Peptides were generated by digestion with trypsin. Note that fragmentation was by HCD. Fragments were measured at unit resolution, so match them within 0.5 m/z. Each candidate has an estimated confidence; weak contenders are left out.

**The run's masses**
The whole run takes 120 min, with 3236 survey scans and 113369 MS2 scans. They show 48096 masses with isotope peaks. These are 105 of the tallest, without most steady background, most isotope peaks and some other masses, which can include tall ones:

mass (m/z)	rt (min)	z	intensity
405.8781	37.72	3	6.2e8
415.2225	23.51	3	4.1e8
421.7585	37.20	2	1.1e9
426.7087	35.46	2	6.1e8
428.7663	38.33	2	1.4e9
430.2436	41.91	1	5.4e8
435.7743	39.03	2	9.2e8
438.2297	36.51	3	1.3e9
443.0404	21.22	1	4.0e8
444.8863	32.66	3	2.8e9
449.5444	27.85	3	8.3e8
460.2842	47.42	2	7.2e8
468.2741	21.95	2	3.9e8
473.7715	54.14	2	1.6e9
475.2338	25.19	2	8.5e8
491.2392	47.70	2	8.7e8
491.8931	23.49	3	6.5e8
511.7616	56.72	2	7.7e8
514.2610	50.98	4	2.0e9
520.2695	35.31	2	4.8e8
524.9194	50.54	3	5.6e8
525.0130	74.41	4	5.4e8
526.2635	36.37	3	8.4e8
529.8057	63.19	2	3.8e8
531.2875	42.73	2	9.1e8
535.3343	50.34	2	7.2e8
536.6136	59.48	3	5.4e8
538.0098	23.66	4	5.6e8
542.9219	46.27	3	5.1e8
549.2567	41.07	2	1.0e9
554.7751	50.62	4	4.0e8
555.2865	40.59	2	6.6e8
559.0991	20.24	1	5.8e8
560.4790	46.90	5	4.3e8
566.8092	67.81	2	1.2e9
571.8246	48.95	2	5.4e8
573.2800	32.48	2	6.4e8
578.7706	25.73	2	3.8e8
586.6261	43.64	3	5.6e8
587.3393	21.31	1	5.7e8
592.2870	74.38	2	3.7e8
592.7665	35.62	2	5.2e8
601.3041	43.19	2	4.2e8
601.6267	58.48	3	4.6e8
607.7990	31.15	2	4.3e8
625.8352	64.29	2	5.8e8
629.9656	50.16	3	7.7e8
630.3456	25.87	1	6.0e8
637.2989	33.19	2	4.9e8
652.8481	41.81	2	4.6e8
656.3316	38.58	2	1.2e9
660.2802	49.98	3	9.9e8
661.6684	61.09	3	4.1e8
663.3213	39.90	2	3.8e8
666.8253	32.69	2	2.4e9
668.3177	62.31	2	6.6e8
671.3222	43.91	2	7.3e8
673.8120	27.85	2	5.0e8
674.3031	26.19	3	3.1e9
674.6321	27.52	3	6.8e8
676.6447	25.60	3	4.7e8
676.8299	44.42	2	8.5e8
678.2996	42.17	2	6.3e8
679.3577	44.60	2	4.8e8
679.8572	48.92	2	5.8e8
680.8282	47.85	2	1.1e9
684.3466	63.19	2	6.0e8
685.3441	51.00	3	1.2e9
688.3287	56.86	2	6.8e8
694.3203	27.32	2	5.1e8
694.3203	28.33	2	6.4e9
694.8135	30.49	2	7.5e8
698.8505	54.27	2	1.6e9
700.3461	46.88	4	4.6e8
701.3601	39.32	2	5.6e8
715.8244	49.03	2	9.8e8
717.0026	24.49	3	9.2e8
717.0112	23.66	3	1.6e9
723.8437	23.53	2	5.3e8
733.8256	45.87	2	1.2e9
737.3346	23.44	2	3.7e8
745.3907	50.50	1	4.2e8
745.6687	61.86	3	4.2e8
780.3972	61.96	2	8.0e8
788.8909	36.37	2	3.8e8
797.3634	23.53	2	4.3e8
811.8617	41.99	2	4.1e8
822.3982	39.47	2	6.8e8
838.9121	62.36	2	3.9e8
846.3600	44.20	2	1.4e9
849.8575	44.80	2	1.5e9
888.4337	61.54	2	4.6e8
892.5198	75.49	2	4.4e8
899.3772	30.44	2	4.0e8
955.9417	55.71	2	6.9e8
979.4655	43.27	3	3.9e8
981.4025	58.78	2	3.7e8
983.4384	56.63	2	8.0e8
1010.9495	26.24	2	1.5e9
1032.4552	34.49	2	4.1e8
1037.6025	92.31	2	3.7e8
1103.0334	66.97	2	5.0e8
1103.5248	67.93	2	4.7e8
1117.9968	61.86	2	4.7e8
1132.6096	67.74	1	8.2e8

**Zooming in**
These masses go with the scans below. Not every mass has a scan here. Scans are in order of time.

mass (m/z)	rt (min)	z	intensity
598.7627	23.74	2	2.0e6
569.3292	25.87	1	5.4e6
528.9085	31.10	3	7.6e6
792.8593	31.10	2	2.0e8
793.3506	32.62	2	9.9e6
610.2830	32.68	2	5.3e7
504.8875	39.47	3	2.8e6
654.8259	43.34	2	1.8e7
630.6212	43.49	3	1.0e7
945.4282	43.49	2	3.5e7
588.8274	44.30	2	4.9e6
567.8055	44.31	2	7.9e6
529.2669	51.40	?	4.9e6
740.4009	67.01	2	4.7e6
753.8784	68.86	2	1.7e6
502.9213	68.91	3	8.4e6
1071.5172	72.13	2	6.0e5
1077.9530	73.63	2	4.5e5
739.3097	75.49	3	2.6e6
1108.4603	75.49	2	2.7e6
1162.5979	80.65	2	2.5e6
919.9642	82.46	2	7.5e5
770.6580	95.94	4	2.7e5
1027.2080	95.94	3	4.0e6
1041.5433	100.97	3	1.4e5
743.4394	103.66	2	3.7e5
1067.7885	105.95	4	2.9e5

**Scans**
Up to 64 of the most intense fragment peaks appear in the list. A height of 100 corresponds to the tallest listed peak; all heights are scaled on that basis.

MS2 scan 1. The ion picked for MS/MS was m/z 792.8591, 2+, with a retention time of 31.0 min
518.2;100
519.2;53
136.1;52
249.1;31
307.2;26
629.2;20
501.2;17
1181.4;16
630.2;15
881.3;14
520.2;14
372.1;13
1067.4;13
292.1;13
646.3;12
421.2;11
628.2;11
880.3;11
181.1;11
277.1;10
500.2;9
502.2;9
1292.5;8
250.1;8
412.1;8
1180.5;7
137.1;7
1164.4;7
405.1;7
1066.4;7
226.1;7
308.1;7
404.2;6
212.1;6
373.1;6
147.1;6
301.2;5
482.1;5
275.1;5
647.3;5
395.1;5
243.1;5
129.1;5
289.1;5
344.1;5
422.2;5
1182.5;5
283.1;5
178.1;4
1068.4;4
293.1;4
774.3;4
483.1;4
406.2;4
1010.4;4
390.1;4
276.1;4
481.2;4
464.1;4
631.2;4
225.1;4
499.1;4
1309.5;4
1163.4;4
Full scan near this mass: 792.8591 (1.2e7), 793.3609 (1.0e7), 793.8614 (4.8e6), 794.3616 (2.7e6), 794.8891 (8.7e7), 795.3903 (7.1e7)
Peptide candidates: {"IYQNGESFQPNC[Carbamidomethyl]K": "99%"}
Peak identities: 129.1 y1-H2O, 136.1 immonium Y, 147.1 y1, 249.1 a2, 277.1 b2, 289.1 y2-H2O, 307.2 y2, 404.2 y3-NH3, 405.1 b3, 421.2 y3, 500.2 y4-H2O, 501.2 b4-H2O or y4-NH3, 518.2 y4, 628.2 y5-H2O, 629.2 y5-NH3, 646.3 y5, 647.3 y5 iso1, 774.3 b7-H2O, 880.3 y7, 1066.4 y9, 1067.4 b9, 1068.4 b9 iso1, 1163.4 y10-NH3, 1164.4 b10, 1180.5 y10

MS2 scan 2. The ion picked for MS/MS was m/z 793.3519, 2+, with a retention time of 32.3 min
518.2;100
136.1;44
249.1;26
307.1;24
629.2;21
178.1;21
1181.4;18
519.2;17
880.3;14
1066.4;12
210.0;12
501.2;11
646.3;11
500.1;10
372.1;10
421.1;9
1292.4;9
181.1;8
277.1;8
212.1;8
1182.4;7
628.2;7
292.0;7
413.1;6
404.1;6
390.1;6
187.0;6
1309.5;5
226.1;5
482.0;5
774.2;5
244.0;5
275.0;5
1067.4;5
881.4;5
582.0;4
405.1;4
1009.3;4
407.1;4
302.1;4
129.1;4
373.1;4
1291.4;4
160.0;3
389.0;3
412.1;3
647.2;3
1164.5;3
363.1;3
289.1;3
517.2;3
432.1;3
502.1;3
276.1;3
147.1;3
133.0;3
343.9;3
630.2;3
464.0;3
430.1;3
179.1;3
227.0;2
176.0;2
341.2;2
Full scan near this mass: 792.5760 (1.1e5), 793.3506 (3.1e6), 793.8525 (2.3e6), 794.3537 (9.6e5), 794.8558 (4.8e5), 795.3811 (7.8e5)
Compared with scan 1, this peptide measures about 0.99 Da heavier. Recurring here: that scan's b3, y1, y2, y3, y4, y5, y7 and y9.
Peptide candidates: {"IYQN[Deamidated]GESFQPNC[Carbamidomethyl]K": "98%"}
Peak identities: 129.1 y1-H2O, 136.1 immonium Y, 147.1 y1, 249.1 a2, 277.1 b2, 289.1 y2-H2O, 307.1 y2, 404.1 y3-NH3, 405.1 b3, 421.1 y3, 500.1 y4-H2O, 501.2 y4-NH3, 518.2 y4, 519.2 y4 iso1, 628.2 y5-H2O, 629.2 y5-NH3, 630.2 y5-NH3 iso1, 646.3 y5, 647.2 y5 iso1, 880.3 y7, 881.4 y7 iso1, 1009.3 y8, 1066.4 y9, 1067.4 y9 iso1, 1164.5 y10-NH3, 1181.4 y10, 1182.4 y10 iso1, 1291.4 y11-H2O, 1292.4 y11-NH3, 1309.5 y11

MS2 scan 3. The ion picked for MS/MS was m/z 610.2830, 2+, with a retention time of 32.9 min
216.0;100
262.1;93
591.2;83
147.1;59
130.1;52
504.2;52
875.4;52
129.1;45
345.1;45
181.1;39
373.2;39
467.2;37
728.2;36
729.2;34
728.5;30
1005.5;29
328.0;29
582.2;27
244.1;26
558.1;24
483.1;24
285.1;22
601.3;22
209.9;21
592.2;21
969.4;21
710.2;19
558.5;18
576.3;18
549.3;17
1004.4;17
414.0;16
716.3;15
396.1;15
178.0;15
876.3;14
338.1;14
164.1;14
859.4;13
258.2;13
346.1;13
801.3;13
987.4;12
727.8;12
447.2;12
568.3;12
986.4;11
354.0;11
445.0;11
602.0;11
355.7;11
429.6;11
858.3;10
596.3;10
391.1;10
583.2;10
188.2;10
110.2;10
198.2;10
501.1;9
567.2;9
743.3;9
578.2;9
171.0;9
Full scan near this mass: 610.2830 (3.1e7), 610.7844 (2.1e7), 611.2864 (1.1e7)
Peptide candidates: {"SQEFHSLEDK": "99%"}
Peak identities: 129.1 y1-H2O, 147.1 y1, 216.0 b2, 244.1 y2-H2O, 262.1 y2, 328.0 b3-NH3, 345.1 b3, 391.1 y3, 504.2 y4, 591.2 y5, 592.2 y5 iso1, 716.3 b6, 728.2 y6, 801.3 a7, 858.3 y7-NH3, 875.4 y7, 876.3 y7 iso1, 986.4 y8-H2O, 1004.4 y8

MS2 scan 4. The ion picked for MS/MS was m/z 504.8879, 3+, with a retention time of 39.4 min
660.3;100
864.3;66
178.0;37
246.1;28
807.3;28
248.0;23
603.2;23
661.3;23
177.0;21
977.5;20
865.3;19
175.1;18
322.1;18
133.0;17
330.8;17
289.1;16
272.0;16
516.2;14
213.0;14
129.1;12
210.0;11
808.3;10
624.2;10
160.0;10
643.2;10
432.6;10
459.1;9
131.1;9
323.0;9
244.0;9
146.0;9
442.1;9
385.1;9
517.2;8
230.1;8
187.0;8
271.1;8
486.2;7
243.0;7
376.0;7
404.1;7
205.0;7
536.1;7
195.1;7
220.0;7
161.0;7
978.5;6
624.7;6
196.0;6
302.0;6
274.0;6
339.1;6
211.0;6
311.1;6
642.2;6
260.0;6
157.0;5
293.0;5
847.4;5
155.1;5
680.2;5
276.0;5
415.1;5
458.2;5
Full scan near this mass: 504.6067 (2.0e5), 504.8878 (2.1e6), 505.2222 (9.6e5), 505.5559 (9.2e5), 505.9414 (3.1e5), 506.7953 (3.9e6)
Peptide candidates: {"SC[Carbamidomethyl]QC[Carbamidomethyl]LGFGSGHFR": "99%"}
Peak identities: 157.0 y1-H2O, 175.1 y1, 220.0 a2, 230.1 b2-H2O or y3²⁺, 248.0 b2, 289.1 y8³⁺, 322.1 y2, 330.8 y6²⁺, 376.0 b3, 404.1 y7²⁺, 432.6 y8²⁺, 459.1 y3, 516.2 y4, 536.1 b4, 603.2 y5, 624.2 y11-H2O²⁺, 643.2 y6-NH3, 660.3 y6, 661.3 y6 iso1, 807.3 y7, 808.3 y7 iso1, 847.4 y8-NH3, 864.3 y8, 865.3 y8 iso1, 977.5 y9, 978.5 y9 iso1

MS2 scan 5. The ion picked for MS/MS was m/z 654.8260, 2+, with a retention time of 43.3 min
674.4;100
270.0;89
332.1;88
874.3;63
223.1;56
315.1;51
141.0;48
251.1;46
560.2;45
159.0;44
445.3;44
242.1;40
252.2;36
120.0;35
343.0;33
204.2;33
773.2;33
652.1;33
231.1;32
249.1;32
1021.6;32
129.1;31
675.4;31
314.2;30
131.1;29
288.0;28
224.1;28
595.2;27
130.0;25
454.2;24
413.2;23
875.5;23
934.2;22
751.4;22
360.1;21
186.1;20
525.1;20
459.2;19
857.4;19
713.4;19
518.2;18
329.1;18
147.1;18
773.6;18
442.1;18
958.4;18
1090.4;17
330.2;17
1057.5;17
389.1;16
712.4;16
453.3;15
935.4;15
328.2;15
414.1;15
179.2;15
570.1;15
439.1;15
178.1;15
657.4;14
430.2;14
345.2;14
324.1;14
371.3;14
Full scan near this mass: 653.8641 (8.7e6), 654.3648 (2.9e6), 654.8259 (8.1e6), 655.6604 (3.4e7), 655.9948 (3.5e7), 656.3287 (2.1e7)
Peptide candidates: {"GTEFTVNDLQGK": "99%"}
Peak identities: 120.0 immonium F, 129.1 y1-H2O, 131.1 a2, 141.0 b2-H2O, 147.1 y1, 159.0 b2, 186.1 y2-H2O, 204.2 y2, 270.0 b3-H2O, 288.0 b3, 314.2 y3-H2O, 332.1 y3, 445.3 y4, 518.2 b5-H2O, 560.2 y5, 657.4 y6-NH3, 674.4 y6, 675.4 y6 iso1, 773.2 y7, 857.4 y8-NH3, 874.3 y8, 875.5 y8 iso1, 1021.6 y9

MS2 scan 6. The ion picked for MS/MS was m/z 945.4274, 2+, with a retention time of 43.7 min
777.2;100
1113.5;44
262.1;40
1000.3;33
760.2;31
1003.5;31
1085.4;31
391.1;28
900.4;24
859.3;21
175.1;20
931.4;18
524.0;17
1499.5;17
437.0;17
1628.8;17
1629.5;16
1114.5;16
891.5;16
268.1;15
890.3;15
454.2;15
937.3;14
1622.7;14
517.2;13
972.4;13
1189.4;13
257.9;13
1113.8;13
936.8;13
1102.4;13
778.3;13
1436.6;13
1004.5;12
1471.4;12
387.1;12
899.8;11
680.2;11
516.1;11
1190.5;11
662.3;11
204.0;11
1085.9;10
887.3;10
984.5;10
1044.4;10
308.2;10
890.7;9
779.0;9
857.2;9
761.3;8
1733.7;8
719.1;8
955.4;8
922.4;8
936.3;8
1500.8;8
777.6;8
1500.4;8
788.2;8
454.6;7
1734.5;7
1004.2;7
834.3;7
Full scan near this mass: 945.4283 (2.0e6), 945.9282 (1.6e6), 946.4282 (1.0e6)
Peptide candidates: {"[Gln->pyro-Glu]-QRGESC[Carbamidomethyl]SVLLPC[Carbamidomethyl]EESR": "99%"}
Peak identities: 175.1 y1, 262.1 y2, 268.1 b2, 308.2 b3-NH3, 391.1 y3, 437.0 b4-NH3, 454.2 b4, 524.0 b5-NH3, 662.3 y5-H2O, 680.2 y5, 719.1 y12²⁺, 760.2 a7 or y6-NH3, 777.2 y6, 788.2 b7, 859.3 a8, 887.3 b8, 890.3 y7, 936.3 precursor-H2O²⁺, 1000.3 b9, 1003.5 y8, 1085.4 y9-NH3 or a10, 1102.4 y9, 1113.5 b10, 1189.4 y10, 1190.5 y10 iso1, 1436.6 y12, 1499.5 b13, 1500.4 b13 iso1, 1622.7 y14, 1628.8 b14

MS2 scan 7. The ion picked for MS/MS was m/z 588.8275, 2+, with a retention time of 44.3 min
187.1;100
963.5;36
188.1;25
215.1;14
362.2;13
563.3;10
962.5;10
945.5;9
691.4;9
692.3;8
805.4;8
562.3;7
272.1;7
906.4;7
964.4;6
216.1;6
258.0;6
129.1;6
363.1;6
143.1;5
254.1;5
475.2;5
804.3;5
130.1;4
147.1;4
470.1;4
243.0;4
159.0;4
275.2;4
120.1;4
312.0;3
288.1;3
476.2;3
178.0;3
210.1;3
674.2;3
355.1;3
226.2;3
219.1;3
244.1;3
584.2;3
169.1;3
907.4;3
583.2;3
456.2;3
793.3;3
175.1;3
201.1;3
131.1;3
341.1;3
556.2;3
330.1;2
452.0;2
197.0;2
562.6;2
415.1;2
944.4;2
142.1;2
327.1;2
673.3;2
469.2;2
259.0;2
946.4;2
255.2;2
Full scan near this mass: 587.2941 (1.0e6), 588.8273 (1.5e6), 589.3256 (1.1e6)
Peptide candidates: {"TLGTLESLSQK": "99%"}
Peak identities: 129.1 y1-H2O, 147.1 y1, 187.1 a2, 197.0 b2-H2O, 215.1 b2, 254.1 b3-H2O, 272.1 b3, 275.2 y2, 355.1 b4-H2O, 362.2 y3, 475.2 y4, 562.3 y5, 673.3 y6-H2O, 691.4 y6, 804.3 y7, 944.4 y9-H2O, 945.5 y9-NH3, 946.4 y9-NH3 iso1, 962.5 y9

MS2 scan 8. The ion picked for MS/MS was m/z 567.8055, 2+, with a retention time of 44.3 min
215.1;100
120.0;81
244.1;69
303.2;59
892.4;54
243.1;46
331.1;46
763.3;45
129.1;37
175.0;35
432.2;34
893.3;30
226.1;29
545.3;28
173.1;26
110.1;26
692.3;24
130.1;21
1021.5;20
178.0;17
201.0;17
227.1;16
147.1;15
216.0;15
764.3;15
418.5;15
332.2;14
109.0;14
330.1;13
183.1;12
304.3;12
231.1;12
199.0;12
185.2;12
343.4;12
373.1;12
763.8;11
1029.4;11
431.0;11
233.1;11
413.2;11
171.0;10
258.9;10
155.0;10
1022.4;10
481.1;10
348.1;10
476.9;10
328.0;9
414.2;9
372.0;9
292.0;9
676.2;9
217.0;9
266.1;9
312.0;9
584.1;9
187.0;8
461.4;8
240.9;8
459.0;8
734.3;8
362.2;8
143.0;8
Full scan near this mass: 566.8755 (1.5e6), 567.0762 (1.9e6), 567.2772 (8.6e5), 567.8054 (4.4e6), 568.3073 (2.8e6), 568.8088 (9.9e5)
Peptide candidates: {"LEEAFITSPK": "99%"}
Peak identities: 120.0 immonium F, 129.1 y1-H2O, 147.1 y1, 215.1 a2, 226.1 y2-H2O, 243.1 b2, 244.1 y2, 331.1 y3, 372.0 b3, 432.2 y4, 545.3 y5, 692.3 y6, 763.3 y7, 892.4 y8, 893.3 y8 iso1, 1021.5 y9, 1022.4 y9 iso1

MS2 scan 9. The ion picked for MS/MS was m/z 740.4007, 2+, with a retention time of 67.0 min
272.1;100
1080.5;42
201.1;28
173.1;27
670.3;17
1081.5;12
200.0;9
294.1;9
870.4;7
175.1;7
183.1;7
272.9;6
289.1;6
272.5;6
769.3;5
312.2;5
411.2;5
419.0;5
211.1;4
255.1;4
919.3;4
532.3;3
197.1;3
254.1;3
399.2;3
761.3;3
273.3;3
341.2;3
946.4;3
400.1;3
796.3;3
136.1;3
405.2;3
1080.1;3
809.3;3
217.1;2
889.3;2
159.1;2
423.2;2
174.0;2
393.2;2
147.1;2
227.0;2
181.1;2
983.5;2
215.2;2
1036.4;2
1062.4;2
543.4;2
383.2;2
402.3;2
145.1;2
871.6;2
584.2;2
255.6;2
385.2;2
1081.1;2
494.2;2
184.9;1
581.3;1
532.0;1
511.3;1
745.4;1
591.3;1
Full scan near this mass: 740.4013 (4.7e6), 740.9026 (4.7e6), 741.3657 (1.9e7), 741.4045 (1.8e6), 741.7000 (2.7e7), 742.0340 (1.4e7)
Peptide candidates: {"SLAQPLTVPWDPR": "99%"}
Peak identities: 159.1 immonium W, 173.1 a2, 175.1 y1, 183.1 b2-H2O, 201.1 b2, 272.1 y2 or b3, 383.2 b4-NH3, 670.3 y5, 769.3 y6, 870.4 y7, 871.6 y7 iso1, 983.5 y8, 1080.5 y9

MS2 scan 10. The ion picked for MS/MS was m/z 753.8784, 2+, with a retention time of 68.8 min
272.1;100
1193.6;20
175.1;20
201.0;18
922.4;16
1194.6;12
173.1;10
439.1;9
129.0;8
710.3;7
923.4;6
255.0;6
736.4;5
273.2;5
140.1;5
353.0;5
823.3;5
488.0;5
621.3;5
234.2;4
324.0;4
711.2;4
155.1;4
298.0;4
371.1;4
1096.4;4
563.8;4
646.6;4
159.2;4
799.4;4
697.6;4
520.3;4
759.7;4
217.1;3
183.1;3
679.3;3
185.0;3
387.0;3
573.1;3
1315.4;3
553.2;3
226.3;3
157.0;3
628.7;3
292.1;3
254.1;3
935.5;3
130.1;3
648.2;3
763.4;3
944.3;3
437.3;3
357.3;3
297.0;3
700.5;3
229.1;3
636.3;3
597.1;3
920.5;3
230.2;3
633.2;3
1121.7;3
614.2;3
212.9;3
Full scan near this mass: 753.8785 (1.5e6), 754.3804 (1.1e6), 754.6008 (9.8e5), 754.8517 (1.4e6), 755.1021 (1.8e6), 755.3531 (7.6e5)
Peptide candidates: {"EALPSWLHWDPR": "99%"}
Peak identities: 157.0 y1-H2O, 159.2 immonium W, 173.1 a2, 175.1 y1, 183.1 b2-H2O, 201.0 b2, 254.1 y2-H2O, 272.1 y2, 387.0 y3, 710.3 y5, 711.2 y5 iso1, 823.3 y6, 1193.6 y9, 1194.6 y9 iso1

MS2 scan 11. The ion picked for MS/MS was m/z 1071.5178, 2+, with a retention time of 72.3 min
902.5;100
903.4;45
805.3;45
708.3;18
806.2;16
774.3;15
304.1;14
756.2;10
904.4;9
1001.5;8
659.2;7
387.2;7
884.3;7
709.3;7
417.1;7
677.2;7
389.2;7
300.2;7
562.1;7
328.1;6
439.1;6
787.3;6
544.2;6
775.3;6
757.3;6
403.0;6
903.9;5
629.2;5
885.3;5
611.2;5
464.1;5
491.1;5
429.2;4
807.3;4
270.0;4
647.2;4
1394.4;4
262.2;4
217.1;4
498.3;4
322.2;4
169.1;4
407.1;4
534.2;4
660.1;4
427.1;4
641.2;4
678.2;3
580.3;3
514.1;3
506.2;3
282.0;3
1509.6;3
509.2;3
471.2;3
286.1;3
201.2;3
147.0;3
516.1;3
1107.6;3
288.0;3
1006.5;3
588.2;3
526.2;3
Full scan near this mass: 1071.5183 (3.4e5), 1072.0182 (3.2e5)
Peptide candidates: {"FSSLVVDETYVPPPFSDDK": "99%"}
Peak identities: 147.0 y1, 217.1 b2-H2O, 262.2 y2, 304.1 b3-H2O, 322.2 b3, 407.1 a4, 417.1 b4-H2O, 464.1 y4, 506.2 a5, 534.2 b5, 611.2 y5, 708.3 y6, 709.3 y6 iso1, 787.3 y7-H2O, 805.3 y7, 806.2 y7 iso1, 902.5 y8, 903.4 y8 iso1, 1001.5 y9, 1509.6 y13

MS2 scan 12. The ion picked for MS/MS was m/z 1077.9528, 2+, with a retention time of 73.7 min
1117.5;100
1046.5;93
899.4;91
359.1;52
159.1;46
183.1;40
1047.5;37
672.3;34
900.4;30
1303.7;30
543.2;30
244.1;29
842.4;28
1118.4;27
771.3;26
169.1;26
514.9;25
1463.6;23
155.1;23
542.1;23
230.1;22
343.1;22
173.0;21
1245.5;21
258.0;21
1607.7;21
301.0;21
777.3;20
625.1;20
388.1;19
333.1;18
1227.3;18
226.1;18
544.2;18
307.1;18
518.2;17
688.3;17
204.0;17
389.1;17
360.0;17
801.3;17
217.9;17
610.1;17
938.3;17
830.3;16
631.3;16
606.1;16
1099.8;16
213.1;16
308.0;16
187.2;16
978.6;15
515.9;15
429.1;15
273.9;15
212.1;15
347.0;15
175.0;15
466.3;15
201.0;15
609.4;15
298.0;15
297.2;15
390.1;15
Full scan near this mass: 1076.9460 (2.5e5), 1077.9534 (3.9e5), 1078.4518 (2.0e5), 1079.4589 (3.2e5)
Peptide candidates: {"DQGSC[Carbamidomethyl]GSC[Carbamidomethyl]WAFGAVEAISD[Dehydrated]R": "70%", "DQGSC[Carbamidomethyl]GSC[Carbamidomethyl]WAFGAVEAIS[Dehydrated]DR": "20%"}
Peak identities (top candidate): 159.1 immonium W, 175.0 y1, 226.1 b2-H2O, 244.1 b2, 301.0 b3, 359.1 y3, 360.0 y3 iso1, 388.1 b4, 543.2 y5, 672.3 y6, 771.3 y7, 842.4 y8, 899.4 y9, 900.4 y9 iso1, 1046.5 y10, 1047.5 y10 iso1, 1117.5 y11, 1118.4 y11 iso1, 1303.7 y12, 1463.6 y13, 1607.7 y15

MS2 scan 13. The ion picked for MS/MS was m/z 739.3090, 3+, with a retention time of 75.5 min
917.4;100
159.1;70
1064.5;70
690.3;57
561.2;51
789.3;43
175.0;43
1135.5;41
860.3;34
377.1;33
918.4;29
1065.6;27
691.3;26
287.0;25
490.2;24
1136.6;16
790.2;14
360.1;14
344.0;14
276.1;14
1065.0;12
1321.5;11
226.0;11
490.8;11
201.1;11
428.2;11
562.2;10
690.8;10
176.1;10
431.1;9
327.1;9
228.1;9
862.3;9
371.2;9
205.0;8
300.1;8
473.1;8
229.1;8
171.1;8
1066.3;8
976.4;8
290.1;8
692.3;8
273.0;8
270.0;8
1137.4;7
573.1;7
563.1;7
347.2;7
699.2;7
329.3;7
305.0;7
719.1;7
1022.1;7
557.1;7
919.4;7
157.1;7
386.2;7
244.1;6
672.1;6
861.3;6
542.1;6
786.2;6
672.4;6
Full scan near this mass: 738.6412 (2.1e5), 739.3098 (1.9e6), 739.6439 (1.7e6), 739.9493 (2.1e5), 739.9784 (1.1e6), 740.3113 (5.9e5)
Peptide candidates: {"[Carbamyl]-DQGSC[Carbamidomethyl]GSC[Carbamidomethyl]WAFGAVEAISDR": "90%"}
Peak identities: 159.1 immonium W, 175.0 y1, 270.0 b2-NH3, 273.0 y2-NH3, 287.0 b2, 290.1 y2, 344.0 b3, 360.1 y3-NH3, 377.1 y3, 431.1 b4, 473.1 y4-NH3, 490.2 y4, 561.2 y5, 562.2 y5 iso1, 573.1 b5-H2O, 690.3 y6, 789.3 y7, 790.2 y7 iso1, 860.3 y8, 861.3 y8 iso1, 917.4 y9, 918.4 y9 iso1, 1064.5 y10, 1135.5 y11, 1136.6 y11 iso1, 1321.5 y12

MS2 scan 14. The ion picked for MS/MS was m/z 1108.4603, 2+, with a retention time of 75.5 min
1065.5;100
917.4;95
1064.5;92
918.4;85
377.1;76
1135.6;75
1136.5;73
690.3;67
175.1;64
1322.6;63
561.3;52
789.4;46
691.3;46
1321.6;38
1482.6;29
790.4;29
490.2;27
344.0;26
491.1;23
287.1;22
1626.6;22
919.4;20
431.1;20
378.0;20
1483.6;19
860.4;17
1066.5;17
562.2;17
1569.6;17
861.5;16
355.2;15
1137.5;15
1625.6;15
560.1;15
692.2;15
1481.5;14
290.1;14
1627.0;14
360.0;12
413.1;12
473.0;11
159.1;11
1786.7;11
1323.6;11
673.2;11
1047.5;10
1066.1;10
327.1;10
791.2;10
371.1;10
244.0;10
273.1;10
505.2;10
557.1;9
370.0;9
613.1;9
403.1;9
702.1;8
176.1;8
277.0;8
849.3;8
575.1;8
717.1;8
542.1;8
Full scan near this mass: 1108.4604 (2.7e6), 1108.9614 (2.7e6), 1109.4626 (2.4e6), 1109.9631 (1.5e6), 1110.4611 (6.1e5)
Same neutral mass as scan 13, in a different charge state and at about the same time. Recurring here: that scan's y5, y6, y7, y8, y9, y10, y11 and y12.
Peptide candidates: {"[Carbamyl]-DQGSC[Carbamidomethyl]GSC[Carbamidomethyl]WAFGAVEAISDR": "80%"}
Peak identities: 175.1 y1, 273.1 y2-NH3, 287.1 b2, 290.1 y2, 327.1 b3-NH3, 344.0 b3, 377.1 y3, 378.0 y3 iso1, 403.1 a4, 413.1 b4-H2O, 431.1 b4, 490.2 y4, 561.3 y5, 562.2 y5 iso1, 673.2 y6-NH3, 690.3 y6, 717.1 b7-H2O, 789.4 y7, 790.4 y7 iso1, 860.4 y8, 917.4 y9, 1047.5 y10-NH3, 1064.5 y10, 1135.6 y11, 1321.6 y12, 1481.5 y13, 1625.6 y15

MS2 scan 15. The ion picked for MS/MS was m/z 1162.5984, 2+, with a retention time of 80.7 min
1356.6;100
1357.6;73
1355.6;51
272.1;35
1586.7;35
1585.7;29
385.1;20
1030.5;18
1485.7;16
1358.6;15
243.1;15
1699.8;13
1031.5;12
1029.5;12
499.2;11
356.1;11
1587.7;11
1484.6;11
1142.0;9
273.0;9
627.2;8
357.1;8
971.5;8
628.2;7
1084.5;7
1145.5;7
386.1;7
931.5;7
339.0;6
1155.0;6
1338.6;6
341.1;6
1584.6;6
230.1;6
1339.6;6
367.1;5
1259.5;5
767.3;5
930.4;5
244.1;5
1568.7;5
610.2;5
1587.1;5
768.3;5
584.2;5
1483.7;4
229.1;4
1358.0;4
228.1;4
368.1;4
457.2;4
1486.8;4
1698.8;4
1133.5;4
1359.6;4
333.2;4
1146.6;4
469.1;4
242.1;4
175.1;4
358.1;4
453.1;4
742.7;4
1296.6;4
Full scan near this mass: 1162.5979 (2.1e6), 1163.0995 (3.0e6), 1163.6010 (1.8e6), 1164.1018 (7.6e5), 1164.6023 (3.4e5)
Peptide candidates: {"[Carbamyl]-DILNQITKPNDVYSFSLASR": "80%"}
Peak identities: 175.1 y1, 272.1 b2, 333.2 y3, 367.1 b3-H2O, 385.1 b3, 386.1 b3 iso1, 499.2 b4, 610.2 b5-NH3, 627.2 b5, 767.3 y7, 930.4 y8, 1029.5 y9, 1338.6 y12-NH3, 1339.6 y12-NH3 iso1, 1355.6 y12, 1483.7 y13, 1584.6 y14

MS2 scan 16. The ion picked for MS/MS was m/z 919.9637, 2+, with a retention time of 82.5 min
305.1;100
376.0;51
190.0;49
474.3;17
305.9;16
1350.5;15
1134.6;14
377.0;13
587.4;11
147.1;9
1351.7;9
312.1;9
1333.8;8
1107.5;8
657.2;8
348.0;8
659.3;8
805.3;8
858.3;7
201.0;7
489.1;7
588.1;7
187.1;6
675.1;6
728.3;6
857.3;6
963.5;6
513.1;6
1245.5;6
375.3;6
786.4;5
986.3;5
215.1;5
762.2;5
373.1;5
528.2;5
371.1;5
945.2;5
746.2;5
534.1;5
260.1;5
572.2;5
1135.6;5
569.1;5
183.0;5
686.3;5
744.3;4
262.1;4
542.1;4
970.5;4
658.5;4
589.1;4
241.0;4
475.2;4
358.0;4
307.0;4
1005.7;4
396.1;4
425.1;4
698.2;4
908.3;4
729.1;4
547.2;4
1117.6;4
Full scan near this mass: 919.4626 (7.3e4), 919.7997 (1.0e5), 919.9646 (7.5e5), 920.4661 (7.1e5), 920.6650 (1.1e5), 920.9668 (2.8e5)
Peptide candidates: {"[Acetyl]-M[Oxidation]DALSEGNGTFALTLLK": "99%"}
Peak identities: 147.1 y1, 190.0 b1, 260.1 y2, 305.1 b2, 348.0 a3, 358.0 b3-H2O, 373.1 y3, 376.0 b3, 377.0 b3 iso1, 474.3 y4, 475.2 y4 iso1, 489.1 b4, 587.4 y5, 658.5 y6, 744.3 b7-H2O, 762.2 b7, 805.3 y7, 858.3 b8-H2O, 963.5 y9, 1117.6 y11-NH3, 1134.6 y11, 1135.6 y11 iso1, 1333.8 y13-NH3, 1350.5 y13, 1351.7 y13 iso1

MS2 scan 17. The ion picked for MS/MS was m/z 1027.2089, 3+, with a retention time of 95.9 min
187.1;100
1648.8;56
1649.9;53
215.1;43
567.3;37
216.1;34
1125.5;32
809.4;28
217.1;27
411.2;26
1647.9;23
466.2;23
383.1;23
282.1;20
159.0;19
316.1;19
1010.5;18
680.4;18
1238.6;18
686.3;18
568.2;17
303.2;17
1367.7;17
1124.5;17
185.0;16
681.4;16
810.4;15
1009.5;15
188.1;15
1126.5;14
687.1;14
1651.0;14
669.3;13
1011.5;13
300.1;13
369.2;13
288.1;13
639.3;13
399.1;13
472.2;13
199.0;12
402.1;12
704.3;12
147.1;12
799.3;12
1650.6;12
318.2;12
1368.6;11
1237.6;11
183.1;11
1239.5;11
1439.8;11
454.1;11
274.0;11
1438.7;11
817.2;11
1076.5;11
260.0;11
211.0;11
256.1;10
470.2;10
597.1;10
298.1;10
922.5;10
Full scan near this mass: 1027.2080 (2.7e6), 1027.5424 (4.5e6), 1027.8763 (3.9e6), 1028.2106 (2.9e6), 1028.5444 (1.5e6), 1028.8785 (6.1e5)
Peptide candidates: {"DVTDTTALITWSKPLAEIDSIELTYGVK": "99%"}
Peak identities: 147.1 y1, 159.0 immonium W, 187.1 a2, 215.1 b2, 288.1 a3, 298.1 b3-H2O, 303.2 y3, 316.1 b3, 466.2 y4, 567.3 y5, 568.2 y5 iso1, 680.4 y6, 686.3 b7-H2O, 704.3 b7, 799.3 b8-H2O, 809.4 y7, 810.4 y7 iso1, 817.2 b8, 922.5 y8, 1009.5 y9, 1124.5 y10, 1237.6 y11, 1647.9 y15

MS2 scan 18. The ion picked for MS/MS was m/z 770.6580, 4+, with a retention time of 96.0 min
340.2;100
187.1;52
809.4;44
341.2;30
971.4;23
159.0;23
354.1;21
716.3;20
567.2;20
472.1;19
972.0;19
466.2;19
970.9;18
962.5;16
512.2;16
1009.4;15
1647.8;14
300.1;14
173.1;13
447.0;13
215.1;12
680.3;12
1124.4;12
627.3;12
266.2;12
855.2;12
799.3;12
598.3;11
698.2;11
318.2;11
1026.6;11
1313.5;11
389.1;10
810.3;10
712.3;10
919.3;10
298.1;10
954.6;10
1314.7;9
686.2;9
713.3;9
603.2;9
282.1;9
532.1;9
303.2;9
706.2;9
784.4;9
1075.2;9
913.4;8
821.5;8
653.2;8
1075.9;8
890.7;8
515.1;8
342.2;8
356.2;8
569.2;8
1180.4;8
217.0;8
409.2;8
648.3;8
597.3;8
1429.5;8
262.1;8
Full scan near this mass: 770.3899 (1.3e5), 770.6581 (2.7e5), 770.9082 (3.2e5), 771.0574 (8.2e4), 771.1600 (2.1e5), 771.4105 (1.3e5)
The same neutral mass as scan 17, at another charge and at about the same time. The peaks in common include that scan's y3, y4, y5, y6, y7, y9, y10 and y15.
Peptide candidates: {"DVTDTTALITWSKPLAEIDSIELTYGVK": "90%"}
Peak identities: 159.0 immonium W, 187.1 a2, 215.1 b2, 298.1 b3-H2O, 303.2 y3, 409.2 b8²⁺, 466.2 y4, 532.1 b5, 567.2 y5, 680.3 y6, 686.2 b7-H2O, 799.3 b8-H2O, 809.4 y7, 810.3 y7 iso1, 1009.4 y9, 1124.4 y10, 1647.8 y15

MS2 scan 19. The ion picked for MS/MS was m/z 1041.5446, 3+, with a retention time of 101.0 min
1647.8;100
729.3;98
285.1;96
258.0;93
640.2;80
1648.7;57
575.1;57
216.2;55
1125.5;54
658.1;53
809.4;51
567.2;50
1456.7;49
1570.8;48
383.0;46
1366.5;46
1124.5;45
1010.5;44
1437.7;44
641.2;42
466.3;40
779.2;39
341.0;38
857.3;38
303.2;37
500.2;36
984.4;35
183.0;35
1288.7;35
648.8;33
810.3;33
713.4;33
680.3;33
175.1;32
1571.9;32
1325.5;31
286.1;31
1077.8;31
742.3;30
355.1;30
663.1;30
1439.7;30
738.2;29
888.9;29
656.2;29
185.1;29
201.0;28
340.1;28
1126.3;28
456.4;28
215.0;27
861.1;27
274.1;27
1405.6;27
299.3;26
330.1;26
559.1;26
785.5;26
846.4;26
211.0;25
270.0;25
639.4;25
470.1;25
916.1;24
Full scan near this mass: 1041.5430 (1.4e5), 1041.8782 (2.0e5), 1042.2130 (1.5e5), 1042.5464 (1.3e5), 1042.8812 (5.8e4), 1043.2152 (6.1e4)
Peptide candidates: {"[Carbamyl]-DVTDTTALITWSKPLAEIDSIELTYGVK": "30%"}
Peak identities: 258.0 b2, 285.1 y3-H2O, 303.2 y3, 466.3 y4, 567.2 y5, 575.1 b5, 680.3 y6, 738.2 b13²⁺, 809.4 y7, 810.3 y7 iso1, 888.9 y16²⁺, 1124.5 y10, 1325.5 y24²⁺, 1366.5 y12, 1437.7 y13, 1647.8 y15, 1648.7 y15 iso1

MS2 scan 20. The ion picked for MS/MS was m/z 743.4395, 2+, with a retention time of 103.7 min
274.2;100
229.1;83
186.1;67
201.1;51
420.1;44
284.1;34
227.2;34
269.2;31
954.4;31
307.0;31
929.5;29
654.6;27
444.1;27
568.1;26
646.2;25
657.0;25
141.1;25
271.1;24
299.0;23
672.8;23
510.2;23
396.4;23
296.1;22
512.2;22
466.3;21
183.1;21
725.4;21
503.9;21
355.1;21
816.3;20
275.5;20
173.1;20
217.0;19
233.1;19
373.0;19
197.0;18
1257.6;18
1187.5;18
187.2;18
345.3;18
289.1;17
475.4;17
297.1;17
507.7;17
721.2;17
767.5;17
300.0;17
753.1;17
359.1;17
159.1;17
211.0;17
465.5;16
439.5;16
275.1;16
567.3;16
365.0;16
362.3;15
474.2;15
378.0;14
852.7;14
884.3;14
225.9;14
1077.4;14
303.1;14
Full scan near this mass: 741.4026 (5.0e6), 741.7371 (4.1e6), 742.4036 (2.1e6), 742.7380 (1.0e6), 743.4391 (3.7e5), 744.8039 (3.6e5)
Peptide candidates: {"DLASGLIGLLLIC[Carbamidomethyl]K": "95%"}
Peak identities: 201.1 a2, 211.0 b2-H2O, 229.1 b2, 300.0 b3, 307.0 y2, 359.1 a4, 420.1 y3, 444.1 b5, 465.5 y8²⁺, 646.2 y5, 816.3 y7, 929.5 y8, 1257.6 y12

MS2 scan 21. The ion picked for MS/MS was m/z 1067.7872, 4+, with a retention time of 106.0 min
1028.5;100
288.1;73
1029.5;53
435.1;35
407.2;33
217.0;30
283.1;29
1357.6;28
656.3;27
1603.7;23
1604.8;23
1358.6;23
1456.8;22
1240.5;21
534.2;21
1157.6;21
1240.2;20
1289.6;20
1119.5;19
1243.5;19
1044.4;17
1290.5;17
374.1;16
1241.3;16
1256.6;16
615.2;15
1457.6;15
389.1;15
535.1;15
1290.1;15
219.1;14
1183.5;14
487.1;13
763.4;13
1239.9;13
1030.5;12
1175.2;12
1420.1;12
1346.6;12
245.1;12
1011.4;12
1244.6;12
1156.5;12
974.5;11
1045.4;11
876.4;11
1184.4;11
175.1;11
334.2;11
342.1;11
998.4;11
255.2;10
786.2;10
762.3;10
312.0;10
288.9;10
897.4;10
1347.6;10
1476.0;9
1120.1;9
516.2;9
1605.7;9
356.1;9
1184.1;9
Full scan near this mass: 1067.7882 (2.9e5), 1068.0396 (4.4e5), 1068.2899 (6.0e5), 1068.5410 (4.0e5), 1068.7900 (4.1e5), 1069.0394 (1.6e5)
Peptide candidates: {"TDAFVPGQPFELQFLVLENEYQVFVNSKPIC[Carbamidomethyl]QFAHR": "99%"}
Peak identities: 175.1 y1, 217.0 b2, 288.1 b3, 312.0 y2, 407.2 a4, 435.1 b4, 516.2 b5-H2O, 534.2 b5, 1011.4 y8-NH3, 1028.5 y8, 1029.5 y8 iso1, 1119.5 y18²⁺ or y27³⁺, 1156.5 y9, 1183.5 y19²⁺, 1240.5 y20²⁺, 1243.5 y10, 1244.6 y10 iso1, 1289.6 y21²⁺, 1346.6 y22²⁺, 1357.6 y11, 1358.6 y11 iso1, 1420.1 y23²⁺, 1456.8 y12, 1457.6 y12 iso1, 1603.7 y13

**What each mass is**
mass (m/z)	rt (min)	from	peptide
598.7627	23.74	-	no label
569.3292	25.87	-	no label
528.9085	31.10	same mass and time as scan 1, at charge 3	IYQNGESFQPNC[Carbamidomethyl]K
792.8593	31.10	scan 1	IYQNGESFQPNC[Carbamidomethyl]K
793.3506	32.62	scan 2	IYQN[Deamidated]GESFQPNC[Carbamidomethyl]K
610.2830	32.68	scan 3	SQEFHSLEDK
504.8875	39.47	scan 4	SC[Carbamidomethyl]QC[Carbamidomethyl]LGFGSGHFR
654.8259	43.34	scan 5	GTEFTVNDLQGK
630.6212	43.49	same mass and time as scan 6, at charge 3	[Gln->pyro-Glu]-QRGESC[Carbamidomethyl]SVLLPC[Carbamidomethyl]EESR
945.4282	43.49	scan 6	[Gln->pyro-Glu]-QRGESC[Carbamidomethyl]SVLLPC[Carbamidomethyl]EESR
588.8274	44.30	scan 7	TLGTLESLSQK
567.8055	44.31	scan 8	LEEAFITSPK
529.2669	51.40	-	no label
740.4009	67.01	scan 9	SLAQPLTVPWDPR
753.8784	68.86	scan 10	EALPSWLHWDPR
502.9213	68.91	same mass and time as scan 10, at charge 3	EALPSWLHWDPR
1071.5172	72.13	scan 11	FSSLVVDETYVPPPFSDDK
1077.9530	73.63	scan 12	DQGSC[Carbamidomethyl]GSC[Carbamidomethyl]WAFGAVEAISD[Dehydrated]R (site uncertain)
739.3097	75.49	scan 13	[Carbamyl]-DQGSC[Carbamidomethyl]GSC[Carbamidomethyl]WAFGAVEAISDR
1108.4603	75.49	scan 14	[Carbamyl]-DQGSC[Carbamidomethyl]GSC[Carbamidomethyl]WAFGAVEAISDR (uncertain)
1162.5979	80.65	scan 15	[Carbamyl]-DILNQITKPNDVYSFSLASR (uncertain)
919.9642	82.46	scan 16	[Acetyl]-M[Oxidation]DALSEGNGTFALTLLK
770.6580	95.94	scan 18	DVTDTTALITWSKPLAEIDSIELTYGVK
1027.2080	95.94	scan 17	DVTDTTALITWSKPLAEIDSIELTYGVK
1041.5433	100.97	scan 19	[Carbamyl]-DVTDTTALITWSKPLAEIDSIELTYGVK (only a guess)
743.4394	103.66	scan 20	DLASGLIGLLLIC[Carbamidomethyl]K
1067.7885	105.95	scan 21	TDAFVPGQPFELQFLVLENEYQVFVNSKPIC[Carbamidomethyl]QFAHR